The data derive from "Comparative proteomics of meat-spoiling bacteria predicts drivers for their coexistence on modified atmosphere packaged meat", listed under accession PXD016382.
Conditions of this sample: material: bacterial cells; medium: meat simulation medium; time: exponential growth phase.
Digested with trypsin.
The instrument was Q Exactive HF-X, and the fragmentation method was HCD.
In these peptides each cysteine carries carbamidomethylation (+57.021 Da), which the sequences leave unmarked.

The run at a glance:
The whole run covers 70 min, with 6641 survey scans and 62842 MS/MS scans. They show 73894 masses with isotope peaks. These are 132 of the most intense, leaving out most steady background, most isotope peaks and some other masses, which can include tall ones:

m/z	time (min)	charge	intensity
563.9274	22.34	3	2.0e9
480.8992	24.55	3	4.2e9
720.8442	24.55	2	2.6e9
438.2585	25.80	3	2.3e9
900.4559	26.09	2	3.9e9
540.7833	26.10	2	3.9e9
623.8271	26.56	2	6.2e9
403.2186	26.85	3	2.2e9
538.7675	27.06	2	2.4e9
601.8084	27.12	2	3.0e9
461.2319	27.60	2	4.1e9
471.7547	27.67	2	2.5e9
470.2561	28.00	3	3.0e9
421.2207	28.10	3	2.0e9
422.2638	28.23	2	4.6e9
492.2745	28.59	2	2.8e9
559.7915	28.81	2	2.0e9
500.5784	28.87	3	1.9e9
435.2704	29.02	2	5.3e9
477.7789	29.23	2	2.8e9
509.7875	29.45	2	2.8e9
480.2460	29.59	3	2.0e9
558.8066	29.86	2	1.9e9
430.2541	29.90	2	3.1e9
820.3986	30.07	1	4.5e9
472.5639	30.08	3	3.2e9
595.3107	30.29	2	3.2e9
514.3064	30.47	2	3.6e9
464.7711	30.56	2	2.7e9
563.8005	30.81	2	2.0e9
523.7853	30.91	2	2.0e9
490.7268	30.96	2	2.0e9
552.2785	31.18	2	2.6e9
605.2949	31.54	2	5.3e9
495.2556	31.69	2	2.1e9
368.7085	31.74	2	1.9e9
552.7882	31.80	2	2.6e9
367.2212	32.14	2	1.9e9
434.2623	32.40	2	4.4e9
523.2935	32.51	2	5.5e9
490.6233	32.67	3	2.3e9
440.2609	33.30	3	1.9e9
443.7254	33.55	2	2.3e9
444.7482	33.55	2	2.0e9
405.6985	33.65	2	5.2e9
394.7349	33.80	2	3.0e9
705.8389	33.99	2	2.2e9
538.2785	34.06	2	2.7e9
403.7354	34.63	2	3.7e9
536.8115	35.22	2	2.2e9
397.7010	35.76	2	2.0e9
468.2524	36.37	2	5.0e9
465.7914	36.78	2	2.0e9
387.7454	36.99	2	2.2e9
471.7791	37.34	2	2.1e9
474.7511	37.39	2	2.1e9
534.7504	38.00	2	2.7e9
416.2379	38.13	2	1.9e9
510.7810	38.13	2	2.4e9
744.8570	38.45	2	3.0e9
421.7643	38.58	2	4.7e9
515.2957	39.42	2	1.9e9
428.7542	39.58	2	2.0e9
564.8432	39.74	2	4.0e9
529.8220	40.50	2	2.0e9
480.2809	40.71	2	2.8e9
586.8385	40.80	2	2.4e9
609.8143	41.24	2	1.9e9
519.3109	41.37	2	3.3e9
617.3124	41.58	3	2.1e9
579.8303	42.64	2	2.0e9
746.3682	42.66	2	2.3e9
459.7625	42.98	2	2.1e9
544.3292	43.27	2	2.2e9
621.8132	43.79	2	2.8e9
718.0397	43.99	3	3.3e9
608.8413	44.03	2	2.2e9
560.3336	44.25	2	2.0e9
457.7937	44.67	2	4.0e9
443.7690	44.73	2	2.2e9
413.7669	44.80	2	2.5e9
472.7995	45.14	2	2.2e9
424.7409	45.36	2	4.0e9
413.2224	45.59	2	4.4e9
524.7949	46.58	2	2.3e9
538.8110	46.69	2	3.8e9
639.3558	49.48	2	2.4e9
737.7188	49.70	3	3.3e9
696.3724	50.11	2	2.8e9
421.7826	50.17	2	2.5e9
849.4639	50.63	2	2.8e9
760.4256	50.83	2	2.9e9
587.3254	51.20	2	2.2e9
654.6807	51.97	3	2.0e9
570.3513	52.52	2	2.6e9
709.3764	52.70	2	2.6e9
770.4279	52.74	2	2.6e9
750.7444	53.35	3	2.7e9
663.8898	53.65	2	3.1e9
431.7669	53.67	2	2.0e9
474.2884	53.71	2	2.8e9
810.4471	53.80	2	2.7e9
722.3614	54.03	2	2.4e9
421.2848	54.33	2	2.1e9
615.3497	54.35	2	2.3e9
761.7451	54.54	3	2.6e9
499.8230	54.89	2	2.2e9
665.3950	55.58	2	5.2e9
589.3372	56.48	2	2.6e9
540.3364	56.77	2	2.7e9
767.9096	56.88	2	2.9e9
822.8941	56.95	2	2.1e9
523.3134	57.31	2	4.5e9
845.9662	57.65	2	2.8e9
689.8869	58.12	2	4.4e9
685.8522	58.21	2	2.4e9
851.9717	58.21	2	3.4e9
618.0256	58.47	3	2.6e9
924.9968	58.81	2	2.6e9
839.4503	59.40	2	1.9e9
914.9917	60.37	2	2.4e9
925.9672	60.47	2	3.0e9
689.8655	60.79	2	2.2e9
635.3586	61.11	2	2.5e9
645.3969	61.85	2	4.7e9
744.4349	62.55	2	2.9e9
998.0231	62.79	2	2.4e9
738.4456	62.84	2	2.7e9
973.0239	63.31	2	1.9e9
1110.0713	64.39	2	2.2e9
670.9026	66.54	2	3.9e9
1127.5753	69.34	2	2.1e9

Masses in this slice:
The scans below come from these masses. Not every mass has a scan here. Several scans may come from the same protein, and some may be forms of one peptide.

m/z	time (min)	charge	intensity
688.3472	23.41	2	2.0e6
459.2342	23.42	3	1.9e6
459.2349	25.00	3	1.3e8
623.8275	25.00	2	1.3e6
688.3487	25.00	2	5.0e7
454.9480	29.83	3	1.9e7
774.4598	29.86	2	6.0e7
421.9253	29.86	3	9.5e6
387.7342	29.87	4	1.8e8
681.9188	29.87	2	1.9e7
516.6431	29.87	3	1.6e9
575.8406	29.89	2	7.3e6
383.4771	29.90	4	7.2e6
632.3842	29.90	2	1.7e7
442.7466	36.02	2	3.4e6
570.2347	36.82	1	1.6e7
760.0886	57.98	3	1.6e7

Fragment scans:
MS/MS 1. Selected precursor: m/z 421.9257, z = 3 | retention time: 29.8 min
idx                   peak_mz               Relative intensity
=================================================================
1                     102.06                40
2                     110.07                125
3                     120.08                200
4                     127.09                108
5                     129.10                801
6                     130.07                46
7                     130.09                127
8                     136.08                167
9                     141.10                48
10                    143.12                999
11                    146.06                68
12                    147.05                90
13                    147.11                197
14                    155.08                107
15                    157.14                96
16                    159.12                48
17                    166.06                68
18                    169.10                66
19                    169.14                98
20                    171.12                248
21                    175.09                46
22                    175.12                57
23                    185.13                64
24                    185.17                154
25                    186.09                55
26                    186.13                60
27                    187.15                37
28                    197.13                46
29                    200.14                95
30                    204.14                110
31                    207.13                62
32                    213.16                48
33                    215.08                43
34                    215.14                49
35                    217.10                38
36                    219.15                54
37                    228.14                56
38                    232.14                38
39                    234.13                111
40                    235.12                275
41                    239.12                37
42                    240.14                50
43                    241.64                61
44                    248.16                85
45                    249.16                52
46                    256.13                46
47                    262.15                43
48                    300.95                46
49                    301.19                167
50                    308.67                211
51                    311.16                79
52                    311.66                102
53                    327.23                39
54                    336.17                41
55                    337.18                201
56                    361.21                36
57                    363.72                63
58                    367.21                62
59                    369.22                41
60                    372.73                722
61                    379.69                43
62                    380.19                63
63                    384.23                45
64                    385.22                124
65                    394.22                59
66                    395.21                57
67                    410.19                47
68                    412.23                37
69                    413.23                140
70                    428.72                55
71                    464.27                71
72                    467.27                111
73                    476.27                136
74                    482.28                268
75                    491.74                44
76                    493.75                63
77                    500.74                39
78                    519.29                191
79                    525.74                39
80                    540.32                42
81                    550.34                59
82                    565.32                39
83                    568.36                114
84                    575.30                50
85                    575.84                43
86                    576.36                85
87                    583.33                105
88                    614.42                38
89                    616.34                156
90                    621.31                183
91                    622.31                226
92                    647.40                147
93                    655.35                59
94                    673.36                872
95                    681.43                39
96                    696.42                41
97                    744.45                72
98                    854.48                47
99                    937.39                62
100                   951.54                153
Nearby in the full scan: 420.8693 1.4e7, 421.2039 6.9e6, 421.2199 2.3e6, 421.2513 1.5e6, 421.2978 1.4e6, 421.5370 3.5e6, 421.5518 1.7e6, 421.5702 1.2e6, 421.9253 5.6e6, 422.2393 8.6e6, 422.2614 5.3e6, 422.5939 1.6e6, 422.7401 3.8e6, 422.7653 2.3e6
ID: LAKPGTITPHTK
Estimated confidence: 99%
Not ruled out: -
Marked peaks: 129.10 = y1-H2O+; 482.28 = y4+; 147.11 = y1+; 951.54 = y9+; 476.27 = y9++; 130.09 = y1-NH3+; 110.07 = Imm-H; 385.22 = y3+; 568.36 = b6+; 467.27 = y9-H2O++; 583.33 = y5+; 157.14 = a2+; 248.16 = y2+; 464.27 = y4-H2O+; 185.13 = b2+; 367.21 = y3-H2O+; 241.64 = y4++; 550.34 = b6-H2O+; 854.48 = y8+; 197.13 = b4-NH3++; 384.23 = y11+++; 575.84 = y11++; 696.42 = y6+; 681.43 = b7+; 565.32 = y5-H2O+

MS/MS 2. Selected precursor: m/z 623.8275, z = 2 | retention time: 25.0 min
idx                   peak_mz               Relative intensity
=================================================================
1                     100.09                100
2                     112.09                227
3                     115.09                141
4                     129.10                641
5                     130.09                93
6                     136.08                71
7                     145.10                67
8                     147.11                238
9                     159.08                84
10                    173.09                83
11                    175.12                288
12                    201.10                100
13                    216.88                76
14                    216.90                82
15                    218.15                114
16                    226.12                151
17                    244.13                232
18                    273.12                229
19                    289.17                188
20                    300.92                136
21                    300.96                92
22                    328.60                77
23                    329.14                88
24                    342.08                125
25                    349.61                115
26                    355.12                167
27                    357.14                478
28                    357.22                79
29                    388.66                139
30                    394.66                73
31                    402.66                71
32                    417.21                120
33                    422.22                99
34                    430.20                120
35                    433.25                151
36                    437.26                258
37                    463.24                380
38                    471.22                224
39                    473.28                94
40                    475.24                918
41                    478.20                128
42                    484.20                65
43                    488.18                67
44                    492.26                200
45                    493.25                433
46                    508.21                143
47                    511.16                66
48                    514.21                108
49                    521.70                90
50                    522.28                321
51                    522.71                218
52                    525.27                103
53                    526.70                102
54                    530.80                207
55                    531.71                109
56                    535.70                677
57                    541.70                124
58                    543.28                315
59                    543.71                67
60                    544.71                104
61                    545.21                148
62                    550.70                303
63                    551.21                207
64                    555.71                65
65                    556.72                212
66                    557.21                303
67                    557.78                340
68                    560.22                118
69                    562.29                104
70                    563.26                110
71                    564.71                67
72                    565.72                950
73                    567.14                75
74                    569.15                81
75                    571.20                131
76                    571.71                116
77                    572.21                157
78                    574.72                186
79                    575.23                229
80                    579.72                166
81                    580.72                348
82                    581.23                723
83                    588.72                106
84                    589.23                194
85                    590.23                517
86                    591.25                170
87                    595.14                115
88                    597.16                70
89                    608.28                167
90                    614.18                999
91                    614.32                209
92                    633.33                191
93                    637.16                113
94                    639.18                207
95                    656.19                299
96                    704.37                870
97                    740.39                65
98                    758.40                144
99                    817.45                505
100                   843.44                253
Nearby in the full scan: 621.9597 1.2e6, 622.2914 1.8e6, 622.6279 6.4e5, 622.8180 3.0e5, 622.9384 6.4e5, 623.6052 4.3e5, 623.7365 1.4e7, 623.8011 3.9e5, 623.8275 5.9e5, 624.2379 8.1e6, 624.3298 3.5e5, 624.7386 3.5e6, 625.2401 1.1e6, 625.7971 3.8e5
ID: ADDKIAAESQAK
Estimated confidence: 99%
Not ruled out: -
Marked peaks: 704.37 = y7+; 129.10 = y1-H2O+; 817.45 = y8+; 522.28 = y10-NH3++; 543.28 = b5+; 147.11 = y1+; 530.80 = y10++; 633.33 = y6+; 433.25 = y4+; 430.20 = b4+; 218.15 = y2+; 562.29 = y5+; 525.27 = b5-H2O+; 473.28 = y9++; 130.09 = y1-NH3+; 159.08 = a2+

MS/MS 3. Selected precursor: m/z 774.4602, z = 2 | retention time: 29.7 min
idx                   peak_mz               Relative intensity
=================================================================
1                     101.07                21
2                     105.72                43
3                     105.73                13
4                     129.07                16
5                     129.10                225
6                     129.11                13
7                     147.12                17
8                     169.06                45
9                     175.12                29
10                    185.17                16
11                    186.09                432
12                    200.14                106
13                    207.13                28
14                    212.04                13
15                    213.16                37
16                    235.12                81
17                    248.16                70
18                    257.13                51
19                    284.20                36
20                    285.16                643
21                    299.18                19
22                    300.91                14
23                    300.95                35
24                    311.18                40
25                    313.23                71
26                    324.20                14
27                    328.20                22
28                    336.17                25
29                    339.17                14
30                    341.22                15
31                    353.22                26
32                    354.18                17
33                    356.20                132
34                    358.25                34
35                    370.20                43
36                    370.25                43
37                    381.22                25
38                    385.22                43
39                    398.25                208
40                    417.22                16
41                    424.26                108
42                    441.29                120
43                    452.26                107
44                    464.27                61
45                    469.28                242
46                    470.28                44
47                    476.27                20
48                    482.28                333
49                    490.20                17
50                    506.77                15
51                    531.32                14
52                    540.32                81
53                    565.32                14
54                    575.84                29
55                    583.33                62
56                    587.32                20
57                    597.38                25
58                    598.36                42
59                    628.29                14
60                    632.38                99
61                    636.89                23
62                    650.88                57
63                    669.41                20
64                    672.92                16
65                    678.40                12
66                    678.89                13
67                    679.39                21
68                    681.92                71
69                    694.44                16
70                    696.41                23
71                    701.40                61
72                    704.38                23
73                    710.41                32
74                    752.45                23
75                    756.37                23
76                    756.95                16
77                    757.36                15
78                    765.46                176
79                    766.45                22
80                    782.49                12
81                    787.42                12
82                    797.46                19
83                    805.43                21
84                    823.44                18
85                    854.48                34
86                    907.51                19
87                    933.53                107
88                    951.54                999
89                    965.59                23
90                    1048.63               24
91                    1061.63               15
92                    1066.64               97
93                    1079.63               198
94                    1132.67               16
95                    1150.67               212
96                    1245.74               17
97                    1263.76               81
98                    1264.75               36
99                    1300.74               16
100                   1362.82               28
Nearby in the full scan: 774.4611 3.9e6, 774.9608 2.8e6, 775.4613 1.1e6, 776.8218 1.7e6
Against scan 1, this peptide measures about 284.15 Da heavier. The two peak together, so the shorter may have broken off the longer in the ion source. The peaks in common include that scan's y3+, y4+, y5+, y6+, y8+, y9+, y9++ and y11++. Shifted by that mass: that scan's b2+ to 469.28 (b5+ here), b7+ to 965.59 (b10+ here).
ID: GQVLAKPGTITPHTK
Estimated confidence: 99%
Not ruled out: -
Marked peaks: 951.54 = y9+; 285.16 = b3+; 186.09 = b2+; 482.28 = y4+; 469.28 = b5+; 129.10 = y1-H2O+; 1150.67 = y11+; 398.25 = b4+; 1079.63 = y10+; 765.46 = parent-H2O++; 441.29 = a5+; 933.53 = y9-H2O+; 452.26 = b5-NH3+; 200.14 = int(AK); 632.38 = y12++; 1066.64 = b11+; 235.12 = int(PH); 540.32 = y10++; 1263.76 = y12+; 313.23 = int(LAK); 681.92 = y13++; 248.16 = y2+; 583.33 = y5+; 701.40 = b14++; 464.27 = y4-H2O+; 650.88 = b13++; 169.06 = b2-NH3+; 370.25 = a4+; 385.22 = y3+; 213.16 = int(VL); 284.20 = int(VLA); 854.48 = y8+; 575.84 = y11++; 1362.82 = y13+; 207.13 = int(PH-CO); 597.38 = b6+; 381.22 = b4-NH3+; 336.17 = int(TPH); 1048.63 = b11-H2O+; 696.41 = y6+; 965.59 = b10+; 679.39 = y6-NH3+; 101.07 = Imm-Q; 476.27 = y9++; 797.46 = y7+; 147.12 = y1+; 1245.74 = y12-H2O+; 185.17 = int(VL-CO); 1300.74 = b13+; 1132.67 = y11-H2O+; 672.92 = y13-H2O++; 1061.63 = y10-H2O+; 341.22 = int(QVL); 565.32 = y5-H2O+; 531.32 = y10-H2O++; 678.40 = y6-H2O+

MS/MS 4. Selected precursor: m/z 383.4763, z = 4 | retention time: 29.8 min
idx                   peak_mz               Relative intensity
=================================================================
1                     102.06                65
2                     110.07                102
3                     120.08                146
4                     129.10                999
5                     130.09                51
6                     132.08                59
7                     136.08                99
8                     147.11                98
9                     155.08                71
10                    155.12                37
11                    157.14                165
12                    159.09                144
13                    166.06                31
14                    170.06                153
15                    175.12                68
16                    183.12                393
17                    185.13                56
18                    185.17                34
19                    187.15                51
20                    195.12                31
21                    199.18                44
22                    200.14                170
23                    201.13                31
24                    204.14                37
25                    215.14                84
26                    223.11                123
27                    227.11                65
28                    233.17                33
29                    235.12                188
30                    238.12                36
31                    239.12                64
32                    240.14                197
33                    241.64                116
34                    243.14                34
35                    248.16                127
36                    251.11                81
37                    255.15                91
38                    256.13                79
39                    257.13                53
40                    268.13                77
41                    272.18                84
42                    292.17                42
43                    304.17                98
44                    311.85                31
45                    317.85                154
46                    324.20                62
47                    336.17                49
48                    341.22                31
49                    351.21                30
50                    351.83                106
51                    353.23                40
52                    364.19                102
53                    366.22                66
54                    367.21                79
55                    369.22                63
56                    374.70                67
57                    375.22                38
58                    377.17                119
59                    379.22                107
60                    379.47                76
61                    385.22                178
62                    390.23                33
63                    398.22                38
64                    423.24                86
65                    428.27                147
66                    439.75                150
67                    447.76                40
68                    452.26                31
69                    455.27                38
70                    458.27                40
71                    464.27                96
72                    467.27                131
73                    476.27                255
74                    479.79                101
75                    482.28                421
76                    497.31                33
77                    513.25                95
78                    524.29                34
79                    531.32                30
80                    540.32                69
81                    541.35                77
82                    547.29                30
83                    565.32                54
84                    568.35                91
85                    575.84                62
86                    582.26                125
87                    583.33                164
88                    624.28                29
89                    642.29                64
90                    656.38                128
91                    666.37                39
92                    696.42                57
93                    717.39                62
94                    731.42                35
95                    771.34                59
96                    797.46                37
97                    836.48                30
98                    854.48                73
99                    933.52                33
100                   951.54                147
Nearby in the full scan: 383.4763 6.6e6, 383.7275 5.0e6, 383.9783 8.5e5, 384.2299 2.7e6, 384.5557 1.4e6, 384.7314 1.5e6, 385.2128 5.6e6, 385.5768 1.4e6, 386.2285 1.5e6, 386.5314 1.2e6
Relative to scan 3, this peptide measures about 17.03 Da lighter. Recurring here: that scan's y5+, y6+, y7+, y8+, y9+, y9++, y10++ and y11++. Moved by the same mass: that scan's b3+ to 268.13, b5+ to 452.26.
ID: GQ[Ammonia-loss]VLAKPGTITPHTK
Estimated confidence: 70%
Not ruled out: another sequence or form (confidence 30%)
Marked peaks: 129.10 = y1-H2O+; 482.28 = y4+; 476.27 = y9++; 240.14 = a3+; 385.22 = y3+; 583.33 = y5+; 317.85 = y9+++; 951.54 = y9+; 467.27 = y9-H2O++; 248.16 = y2+; 241.64 = y4++; 379.22 = parent-NH3++++; 110.07 = Imm-H; 364.19 = b4-NH3+; 147.11 = y1+; 464.27 = y4-H2O+; 251.11 = b3-NH3+; 256.13 = int(PGT); 367.21 = y3-H2O+; 268.13 = b3+; 379.47 = parent-NH3++++ 13C; 854.48 = y8+; 540.32 = y10++; 369.22 = y14++++; 324.20 = int(Q[Ammonia-loss]VL); 575.84 = y11++; 696.42 = y6+; 565.32 = y5-H2O+; 130.09 = y1-NH3+; 292.17 = y5++; 797.46 = y7+; 238.12 = int(PGT-H2O); 933.52 = y9-H2O+; 390.23 = y7-H2O++; 195.12 = y5+++; 452.26 = b5+; 836.48 = y8-H2O+; 531.32 = y10-H2O++

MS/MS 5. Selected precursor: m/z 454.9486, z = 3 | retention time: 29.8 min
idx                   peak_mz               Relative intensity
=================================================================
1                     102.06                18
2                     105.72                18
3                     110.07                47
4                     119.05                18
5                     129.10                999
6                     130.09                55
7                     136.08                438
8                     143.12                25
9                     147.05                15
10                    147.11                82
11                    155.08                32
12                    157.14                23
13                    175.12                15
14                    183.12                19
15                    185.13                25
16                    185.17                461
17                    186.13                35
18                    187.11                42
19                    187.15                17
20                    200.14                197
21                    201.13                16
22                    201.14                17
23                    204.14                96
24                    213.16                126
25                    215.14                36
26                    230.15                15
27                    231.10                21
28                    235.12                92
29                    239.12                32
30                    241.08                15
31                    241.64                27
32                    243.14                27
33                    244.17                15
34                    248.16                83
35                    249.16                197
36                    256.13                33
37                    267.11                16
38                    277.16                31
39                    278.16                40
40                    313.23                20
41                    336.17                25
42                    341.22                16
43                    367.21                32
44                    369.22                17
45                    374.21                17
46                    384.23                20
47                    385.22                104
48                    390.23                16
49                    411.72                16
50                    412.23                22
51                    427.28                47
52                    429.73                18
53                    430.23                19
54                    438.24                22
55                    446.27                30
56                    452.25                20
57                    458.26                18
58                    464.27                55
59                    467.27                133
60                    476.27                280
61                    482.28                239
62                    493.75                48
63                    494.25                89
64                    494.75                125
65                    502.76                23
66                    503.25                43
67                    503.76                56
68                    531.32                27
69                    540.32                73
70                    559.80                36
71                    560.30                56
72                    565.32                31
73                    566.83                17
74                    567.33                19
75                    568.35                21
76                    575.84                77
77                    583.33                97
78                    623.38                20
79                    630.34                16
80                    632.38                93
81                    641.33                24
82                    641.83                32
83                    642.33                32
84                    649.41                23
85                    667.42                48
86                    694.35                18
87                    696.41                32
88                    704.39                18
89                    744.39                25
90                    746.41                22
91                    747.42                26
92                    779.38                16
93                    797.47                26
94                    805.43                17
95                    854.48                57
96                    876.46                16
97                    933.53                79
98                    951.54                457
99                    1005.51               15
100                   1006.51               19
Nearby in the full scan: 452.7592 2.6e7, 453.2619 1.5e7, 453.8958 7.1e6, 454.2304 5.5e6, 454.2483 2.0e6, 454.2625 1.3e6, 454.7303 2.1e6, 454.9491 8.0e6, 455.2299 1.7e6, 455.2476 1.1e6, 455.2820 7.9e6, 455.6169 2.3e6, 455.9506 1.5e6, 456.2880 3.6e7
Against scan 1, the neutral mass is about 99.07 Da heavier. The two peak together, so the shorter may have broken off the longer in the ion source. Shared peaks include scan 1's y4++, y5+, y6+, y8+, y9+, y9++, y11++ and y11+++. Moved by the same mass: scan 1's b6+ to 667.42 (b7+ here).
ID: VLAKPGTITPHTK
Estimated confidence: 99%
Not ruled out: -
Marked peaks: 129.10 = y1-H2O+; 185.17 = a2+; 951.54 = y9+; 476.27 = y9++; 482.28 = y4+; 200.14 = int(AK); 467.27 = y9-H2O++; 213.16 = b2+; 385.22 = y3+; 583.33 = y5+; 632.38 = y12++; 235.12 = int(PH); 248.16 = y2+; 147.11 = y1+; 933.53 = y9-H2O+; 575.84 = y11++; 540.32 = y10++; 854.48 = y8+; 464.27 = y4-H2O+; 130.09 = y1-NH3+; 667.42 = b7+; 110.07 = Imm-H; 215.14 = int(TI); 256.13 = int(PGT); 239.12 = int(HT); 696.41 = y6+; 367.21 = y3-H2O+; 155.08 = int(PG); 565.32 = y5-H2O+; 241.64 = y4++; 531.32 = y10-H2O++; 797.47 = y7+; 336.17 = int(TPH); 185.13 = int(LA); 157.14 = int(LA-CO); 649.41 = b7-H2O+; 384.23 = y11+++; 623.38 = y12-H2O++; 313.23 = int(LAK); 567.33 = y11-NH3++; 566.83 = y11-H2O++; 369.22 = int(PGTI); 187.15 = int(TI-CO); 230.15 = y2-H2O+

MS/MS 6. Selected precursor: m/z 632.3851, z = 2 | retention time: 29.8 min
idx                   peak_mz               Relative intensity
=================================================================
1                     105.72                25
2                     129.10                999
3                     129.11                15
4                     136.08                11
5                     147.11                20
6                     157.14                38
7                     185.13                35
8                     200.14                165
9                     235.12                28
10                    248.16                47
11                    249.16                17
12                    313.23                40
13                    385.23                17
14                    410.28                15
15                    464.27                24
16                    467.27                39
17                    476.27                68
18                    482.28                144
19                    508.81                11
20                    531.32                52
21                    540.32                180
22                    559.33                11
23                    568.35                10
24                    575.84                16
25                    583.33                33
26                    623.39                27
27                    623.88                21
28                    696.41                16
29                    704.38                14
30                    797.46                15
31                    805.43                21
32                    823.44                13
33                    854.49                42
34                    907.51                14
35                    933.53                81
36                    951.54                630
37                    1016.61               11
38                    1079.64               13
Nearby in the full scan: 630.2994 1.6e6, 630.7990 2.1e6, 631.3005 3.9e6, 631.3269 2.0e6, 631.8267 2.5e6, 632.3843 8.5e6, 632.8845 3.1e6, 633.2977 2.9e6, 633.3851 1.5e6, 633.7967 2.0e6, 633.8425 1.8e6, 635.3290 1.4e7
The same neutral mass as scan 1, at another charge and at about the same time. The peaks in common include scan 1's y3+, y4+, y5+, y6+, y8+, y9+, y9++ and y11++.
ID: LAKPGTITPHTK
Estimated confidence: 99%
Not ruled out: -
Marked peaks: 129.10 = y1-H2O+; 951.54 = y9+; 540.32 = y10++; 200.14 = int(AK); 482.28 = y4+; 933.53 = y9-H2O+; 476.27 = y9++; 531.32 = y10-H2O++; 248.16 = y2+; 854.49 = y8+; 313.23 = b3+; 467.27 = y9-H2O++; 157.14 = a2+; 185.13 = b2+; 583.33 = y5+; 235.12 = int(PH); 464.27 = y4-H2O+; 147.11 = y1+; 385.23 = y3+; 696.41 = y6+; 575.84 = y11++; 410.28 = b4+; 797.46 = y7+; 1079.64 = y10+; 1016.61 = b10+; 559.33 = b11++; 508.81 = b10++

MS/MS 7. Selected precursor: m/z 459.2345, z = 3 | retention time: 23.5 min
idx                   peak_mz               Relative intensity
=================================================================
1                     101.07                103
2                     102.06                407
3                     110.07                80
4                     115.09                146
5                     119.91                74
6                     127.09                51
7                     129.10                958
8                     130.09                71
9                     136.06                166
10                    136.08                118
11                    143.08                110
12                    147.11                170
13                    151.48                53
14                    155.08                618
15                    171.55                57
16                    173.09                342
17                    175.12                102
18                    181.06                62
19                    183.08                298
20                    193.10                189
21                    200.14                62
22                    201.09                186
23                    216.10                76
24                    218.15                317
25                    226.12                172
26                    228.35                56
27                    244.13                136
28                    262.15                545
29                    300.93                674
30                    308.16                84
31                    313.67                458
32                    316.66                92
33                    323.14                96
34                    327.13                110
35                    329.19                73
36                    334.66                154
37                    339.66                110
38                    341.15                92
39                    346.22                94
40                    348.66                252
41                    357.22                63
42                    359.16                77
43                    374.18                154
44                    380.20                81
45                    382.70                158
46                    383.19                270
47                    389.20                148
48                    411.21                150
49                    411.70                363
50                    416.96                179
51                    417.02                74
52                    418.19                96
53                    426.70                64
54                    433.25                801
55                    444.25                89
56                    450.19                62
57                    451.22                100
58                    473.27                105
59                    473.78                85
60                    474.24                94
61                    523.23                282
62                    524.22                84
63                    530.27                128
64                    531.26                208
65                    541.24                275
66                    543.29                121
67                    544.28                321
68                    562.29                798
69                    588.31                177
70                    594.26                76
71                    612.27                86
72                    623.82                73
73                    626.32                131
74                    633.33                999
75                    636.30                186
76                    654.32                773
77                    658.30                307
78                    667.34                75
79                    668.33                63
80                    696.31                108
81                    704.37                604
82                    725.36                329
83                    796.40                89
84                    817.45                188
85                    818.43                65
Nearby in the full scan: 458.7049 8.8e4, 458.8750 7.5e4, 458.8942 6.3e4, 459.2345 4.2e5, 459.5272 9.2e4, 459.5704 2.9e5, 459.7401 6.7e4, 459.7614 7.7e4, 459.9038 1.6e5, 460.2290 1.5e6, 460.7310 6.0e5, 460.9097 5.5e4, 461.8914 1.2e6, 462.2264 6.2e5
Compared with scan 2, the neutral mass is about 129.04 Da heavier. Shared peaks include scan 2's y1+, y2+, y4+, y5+, y6+, y7+, y8+ and y9++.
ID: EADDKIAAESQAK
Estimated confidence: 99%
Not ruled out: -
Marked peaks: 633.33 = y6+; 129.10 = y1-H2O+; 433.25 = y4+; 562.29 = y5+; 654.32 = b6-H2O+; 704.37 = y7+; 102.06 = a1+; 173.09 = a2+; 725.36 = b7-H2O+; 544.28 = y5-H2O+; 218.15 = y2+; 183.08 = b2-H2O+; 541.24 = b5-H2O+; 817.45 = y8+; 201.09 = b2+; 588.31 = y11++; 147.11 = y1+; 473.27 = y9++; 101.07 = Imm-Q; 796.40 = b8-H2O+; 308.16 = y6-H2O++; 359.16 = int(DDK); 329.19 = y3-NH3+; 623.82 = y12++; 130.09 = y1-NH3+; 357.22 = int(DKI); 200.14 = y2-H2O+

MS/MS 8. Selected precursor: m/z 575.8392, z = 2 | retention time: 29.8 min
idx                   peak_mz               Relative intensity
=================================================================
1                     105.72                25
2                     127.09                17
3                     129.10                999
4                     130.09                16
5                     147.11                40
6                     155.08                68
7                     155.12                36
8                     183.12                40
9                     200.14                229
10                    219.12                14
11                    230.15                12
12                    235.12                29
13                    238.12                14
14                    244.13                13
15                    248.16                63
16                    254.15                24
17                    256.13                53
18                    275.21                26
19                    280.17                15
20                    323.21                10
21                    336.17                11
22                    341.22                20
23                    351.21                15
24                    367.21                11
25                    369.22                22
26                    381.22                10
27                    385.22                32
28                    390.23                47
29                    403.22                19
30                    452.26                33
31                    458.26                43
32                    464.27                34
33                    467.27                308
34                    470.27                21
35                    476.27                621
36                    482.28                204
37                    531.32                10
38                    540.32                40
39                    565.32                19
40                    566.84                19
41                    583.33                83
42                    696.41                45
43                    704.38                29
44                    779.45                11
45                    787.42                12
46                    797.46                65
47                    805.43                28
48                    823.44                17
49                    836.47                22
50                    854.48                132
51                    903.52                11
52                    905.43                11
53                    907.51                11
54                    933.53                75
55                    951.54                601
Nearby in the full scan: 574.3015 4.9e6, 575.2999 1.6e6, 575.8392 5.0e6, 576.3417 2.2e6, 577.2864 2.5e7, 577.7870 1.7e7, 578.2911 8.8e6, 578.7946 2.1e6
Relative to scan 1, this peptide measures about 113.09 Da lighter. The two peak together, so the shorter may have broken off the longer in the ion source. The peaks in common include that scan's y2+, y3+, y4+, y5+, y6+, y8+, y9+ and y9++.
ID: AKPGTITPHTK
Estimated confidence: 99%
Not ruled out: -
Marked peaks: 129.10 = y1-H2O+; 476.27 = y9++; 951.54 = y9+; 467.27 = y9-H2O++; 200.14 = b2+; 482.28 = y4+; 854.48 = y8+; 583.33 = y5+; 933.53 = y9-H2O+; 155.08 = int(PG); 797.46 = y7+; 248.16 = y2+; 256.13 = int(PGT); 390.23 = y7-H2O++; 696.41 = y6+; 540.32 = y10++; 183.12 = b2-NH3+; 147.11 = y1+; 464.27 = y4-H2O+; 385.22 = y3+; 235.12 = int(PH); 369.22 = int(PGTI); 836.47 = y8-H2O+; 470.27 = int(PGTIT); 565.32 = y5-H2O+; 566.84 = parent-H2O++; 127.09 = int(PG-CO); 130.09 = y1-NH3+; 280.17 = b3-NH3+; 238.12 = int(PGT-H2O); 230.15 = y2-H2O+; 367.21 = y3-H2O+; 336.17 = int(TPH); 779.45 = y7-H2O+; 903.52 = b9+; 531.32 = y10-H2O++

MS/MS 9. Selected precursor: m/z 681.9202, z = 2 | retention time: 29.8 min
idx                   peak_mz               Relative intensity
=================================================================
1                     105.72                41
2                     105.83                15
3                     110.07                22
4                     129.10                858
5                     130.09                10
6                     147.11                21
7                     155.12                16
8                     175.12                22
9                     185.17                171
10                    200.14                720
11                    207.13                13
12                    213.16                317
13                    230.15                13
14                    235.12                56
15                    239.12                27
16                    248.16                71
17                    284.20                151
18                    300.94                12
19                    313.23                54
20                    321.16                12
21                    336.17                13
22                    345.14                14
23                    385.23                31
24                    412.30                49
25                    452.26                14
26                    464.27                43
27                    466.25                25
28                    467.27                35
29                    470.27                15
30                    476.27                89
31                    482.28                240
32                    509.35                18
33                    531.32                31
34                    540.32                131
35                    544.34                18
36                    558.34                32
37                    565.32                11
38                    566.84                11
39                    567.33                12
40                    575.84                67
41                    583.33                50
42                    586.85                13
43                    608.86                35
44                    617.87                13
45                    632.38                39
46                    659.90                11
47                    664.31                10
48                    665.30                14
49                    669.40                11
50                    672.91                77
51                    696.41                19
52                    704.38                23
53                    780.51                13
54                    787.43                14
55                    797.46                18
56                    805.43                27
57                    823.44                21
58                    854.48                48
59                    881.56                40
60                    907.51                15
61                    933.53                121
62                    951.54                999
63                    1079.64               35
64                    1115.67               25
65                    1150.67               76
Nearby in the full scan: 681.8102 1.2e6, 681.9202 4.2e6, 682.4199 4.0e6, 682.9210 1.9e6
The same neutral mass as scan 5, in a different charge state and at about the same time. Recurring here: that scan's y6+, y7+, y8+, y9+, y9++, y10++, y11++ and y12++.
ID: VLAKPGTITPHTK
Estimated confidence: 99%
Not ruled out: -
Marked peaks: 951.54 = y9+; 129.10 = y1-H2O+; 200.14 = int(AK); 213.16 = b2+; 482.28 = y4+; 185.17 = a2+; 284.20 = b3+; 540.32 = y10++; 933.53 = y9-H2O+; 476.27 = y9++; 672.91 = parent-H2O++; 1150.67 = y11+; 248.16 = y2+; 575.84 = y11++; 235.12 = int(PH); 313.23 = int(LAK); 583.33 = y5+; 412.30 = b4+; 854.48 = y8+; 464.27 = y4-H2O+; 881.56 = b9+; 632.38 = y12++; 608.86 = b12++; 1079.64 = y10+; 467.27 = y9-H2O++; 558.34 = b11++; 531.32 = y10-H2O++; 385.23 = y3+; 239.12 = int(HT); 1115.67 = b11+; 110.07 = Imm-H; 147.11 = y1+; 696.41 = y6+; 509.35 = b5+; 797.46 = y7+; 470.27 = int(PGTIT); 336.17 = int(TPH); 780.51 = b8+; 230.15 = y2-H2O+; 207.13 = int(PH-CO); 567.33 = y11-NH3++; 565.32 = y5-H2O+; 566.84 = y11-H2O++; 130.09 = y1-NH3+

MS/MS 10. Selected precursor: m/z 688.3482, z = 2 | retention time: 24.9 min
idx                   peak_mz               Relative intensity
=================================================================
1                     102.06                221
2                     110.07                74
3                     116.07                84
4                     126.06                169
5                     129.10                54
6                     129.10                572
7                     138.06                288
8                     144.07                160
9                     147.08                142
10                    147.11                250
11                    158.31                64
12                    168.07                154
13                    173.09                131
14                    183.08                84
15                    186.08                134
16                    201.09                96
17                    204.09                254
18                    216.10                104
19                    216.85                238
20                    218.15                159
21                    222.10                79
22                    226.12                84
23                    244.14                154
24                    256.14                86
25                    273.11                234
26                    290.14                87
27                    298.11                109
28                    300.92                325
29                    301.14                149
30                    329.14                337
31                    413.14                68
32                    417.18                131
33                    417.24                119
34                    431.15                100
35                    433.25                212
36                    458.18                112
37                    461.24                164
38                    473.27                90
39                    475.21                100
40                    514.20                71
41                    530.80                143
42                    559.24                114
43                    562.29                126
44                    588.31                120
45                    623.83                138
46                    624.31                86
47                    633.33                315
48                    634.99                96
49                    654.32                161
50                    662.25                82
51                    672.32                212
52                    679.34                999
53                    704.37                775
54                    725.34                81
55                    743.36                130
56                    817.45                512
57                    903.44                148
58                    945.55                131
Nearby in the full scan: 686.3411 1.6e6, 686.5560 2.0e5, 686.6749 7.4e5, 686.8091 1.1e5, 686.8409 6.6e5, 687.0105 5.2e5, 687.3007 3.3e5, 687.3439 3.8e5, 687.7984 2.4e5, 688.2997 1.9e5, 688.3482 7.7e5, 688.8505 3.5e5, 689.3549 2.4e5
Same neutral mass as scan 7, at another charge. The peaks in common include scan 7's y4+, y5+, y6+, y7+, y8+, y9++, y11++ and y12++.
ID: EADDKIAAESQAK
Estimated confidence: 99%
Not ruled out: -
Marked peaks: 679.34 = parent-H2O++; 704.37 = y7+; 129.10 = y1-H2O+; 817.45 = y8+; 633.33 = y6+; 147.11 = y1+; 102.06 = a1+; 433.25 = y4+; 672.32 = b6+; 654.32 = b6-H2O+; 218.15 = y2+; 530.80 = y10++; 623.83 = y12++; 173.09 = a2+; 945.55 = y9+; 743.36 = b7+; 562.29 = y5+; 588.31 = y11++; 559.24 = b5+; 298.11 = b3-H2O+; 216.10 = int(SQ); 431.15 = b4+; 201.09 = b2+; 473.27 = y9++; 183.08 = b2-H2O+; 725.34 = b7-H2O+; 413.14 = b4-H2O+

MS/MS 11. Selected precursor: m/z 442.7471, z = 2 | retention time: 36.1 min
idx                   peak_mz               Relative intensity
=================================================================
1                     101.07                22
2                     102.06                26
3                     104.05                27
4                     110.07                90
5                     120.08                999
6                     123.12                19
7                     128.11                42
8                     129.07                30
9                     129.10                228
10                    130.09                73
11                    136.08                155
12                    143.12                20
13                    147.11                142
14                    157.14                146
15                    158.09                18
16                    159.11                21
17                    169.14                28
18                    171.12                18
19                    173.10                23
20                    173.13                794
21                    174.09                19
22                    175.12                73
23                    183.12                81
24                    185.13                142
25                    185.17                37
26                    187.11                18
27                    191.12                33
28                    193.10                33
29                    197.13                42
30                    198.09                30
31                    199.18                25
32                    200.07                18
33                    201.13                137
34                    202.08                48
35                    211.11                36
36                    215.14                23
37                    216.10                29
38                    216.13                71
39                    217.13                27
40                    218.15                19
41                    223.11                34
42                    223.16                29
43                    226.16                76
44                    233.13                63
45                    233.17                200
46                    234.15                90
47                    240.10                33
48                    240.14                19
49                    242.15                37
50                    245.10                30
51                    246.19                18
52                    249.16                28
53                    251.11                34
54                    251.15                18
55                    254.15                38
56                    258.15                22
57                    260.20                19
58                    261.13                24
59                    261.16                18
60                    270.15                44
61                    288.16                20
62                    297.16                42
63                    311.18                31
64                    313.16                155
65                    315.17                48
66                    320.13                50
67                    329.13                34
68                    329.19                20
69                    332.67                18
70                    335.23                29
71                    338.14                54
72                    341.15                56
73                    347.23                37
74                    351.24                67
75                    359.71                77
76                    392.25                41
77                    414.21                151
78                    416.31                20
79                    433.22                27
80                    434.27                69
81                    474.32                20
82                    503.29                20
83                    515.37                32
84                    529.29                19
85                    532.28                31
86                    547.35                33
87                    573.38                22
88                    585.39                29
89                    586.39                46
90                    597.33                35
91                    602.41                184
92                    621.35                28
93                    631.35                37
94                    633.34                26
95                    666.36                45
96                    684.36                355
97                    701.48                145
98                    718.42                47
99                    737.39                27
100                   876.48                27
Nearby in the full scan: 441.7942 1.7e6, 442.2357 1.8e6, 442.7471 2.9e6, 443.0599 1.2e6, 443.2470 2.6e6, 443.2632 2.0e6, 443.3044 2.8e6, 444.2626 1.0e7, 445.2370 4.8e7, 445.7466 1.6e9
ID: SISYSLSK
Estimated confidence: 99%
Not ruled out: -
Marked peaks: 173.13 = a2+; 684.36 = y6+; 129.10 = y1-H2O+; 136.08 = Imm-Y; 147.11 = y1+; 201.13 = b2+; 234.15 = y2+; 183.12 = b2-H2O+; 130.09 = y1-NH3+; 434.27 = y4+; 338.14 = int(SYS); 320.13 = int(SYS-H2O); 666.36 = y6-H2O+; 270.15 = b3-H2O+; 347.23 = y3+; 597.33 = y5+; 433.22 = b4-H2O+; 288.16 = b3+

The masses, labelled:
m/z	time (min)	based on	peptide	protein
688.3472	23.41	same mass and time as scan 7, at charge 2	EADDKIAAESQAK	Putative host cell surface-exposed lipoprotein Ltp-like HTH region domain-containing protein (A0A7Z8G3E2)
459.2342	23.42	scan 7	EADDKIAAESQAK	Putative host cell surface-exposed lipoprotein Ltp-like HTH region domain-containing protein (A0A7Z8G3E2)
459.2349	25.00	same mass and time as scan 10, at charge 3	EADDKIAAESQAK	Putative host cell surface-exposed lipoprotein Ltp-like HTH region domain-containing protein (A0A7Z8G3E2)
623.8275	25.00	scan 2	ADDKIAAESQAK	Putative host cell surface-exposed lipoprotein Ltp-like HTH region domain-containing protein (A0A7Z8G3E2)
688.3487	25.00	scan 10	EADDKIAAESQAK	Putative host cell surface-exposed lipoprotein Ltp-like HTH region domain-containing protein (A0A7Z8G3E2)
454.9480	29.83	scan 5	VLAKPGTITPHTK	tuf
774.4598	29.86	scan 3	GQVLAKPGTITPHTK	tuf
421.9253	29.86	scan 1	LAKPGTITPHTK	tuf
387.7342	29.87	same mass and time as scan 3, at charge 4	GQVLAKPGTITPHTK	tuf
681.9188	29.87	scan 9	VLAKPGTITPHTK	tuf
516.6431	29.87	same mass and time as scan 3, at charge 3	GQVLAKPGTITPHTK	tuf
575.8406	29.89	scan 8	AKPGTITPHTK	tuf
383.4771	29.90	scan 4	GQ[Ammonia-loss]VLAKPGTITPHTK (uncertain)	tuf, if the peptide is right
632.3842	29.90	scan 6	LAKPGTITPHTK	tuf
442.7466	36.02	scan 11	SISYSLSK	Putative host cell surface-exposed lipoprotein Ltp-like HTH region domain-containing protein (A0A7Z8G3E2)
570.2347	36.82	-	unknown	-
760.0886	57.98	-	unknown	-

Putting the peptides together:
- Scans 1, 3, 5, 6, 8 and 9: 4 peptides of Elongation factor Tu (tuf, D1MX06). These scans cover residues 179-193 of its 258 residues. Scan 4 may belong here too.
- Scans 2, 7, 10 and 11: 3 peptides of Putative host cell surface-exposed lipoprotein Ltp-like HTH region domain-containing protein (CKN69_11870, A0A7Z8G3E2). These scans cover residues 14-21 and 64-76 of its 190 residues.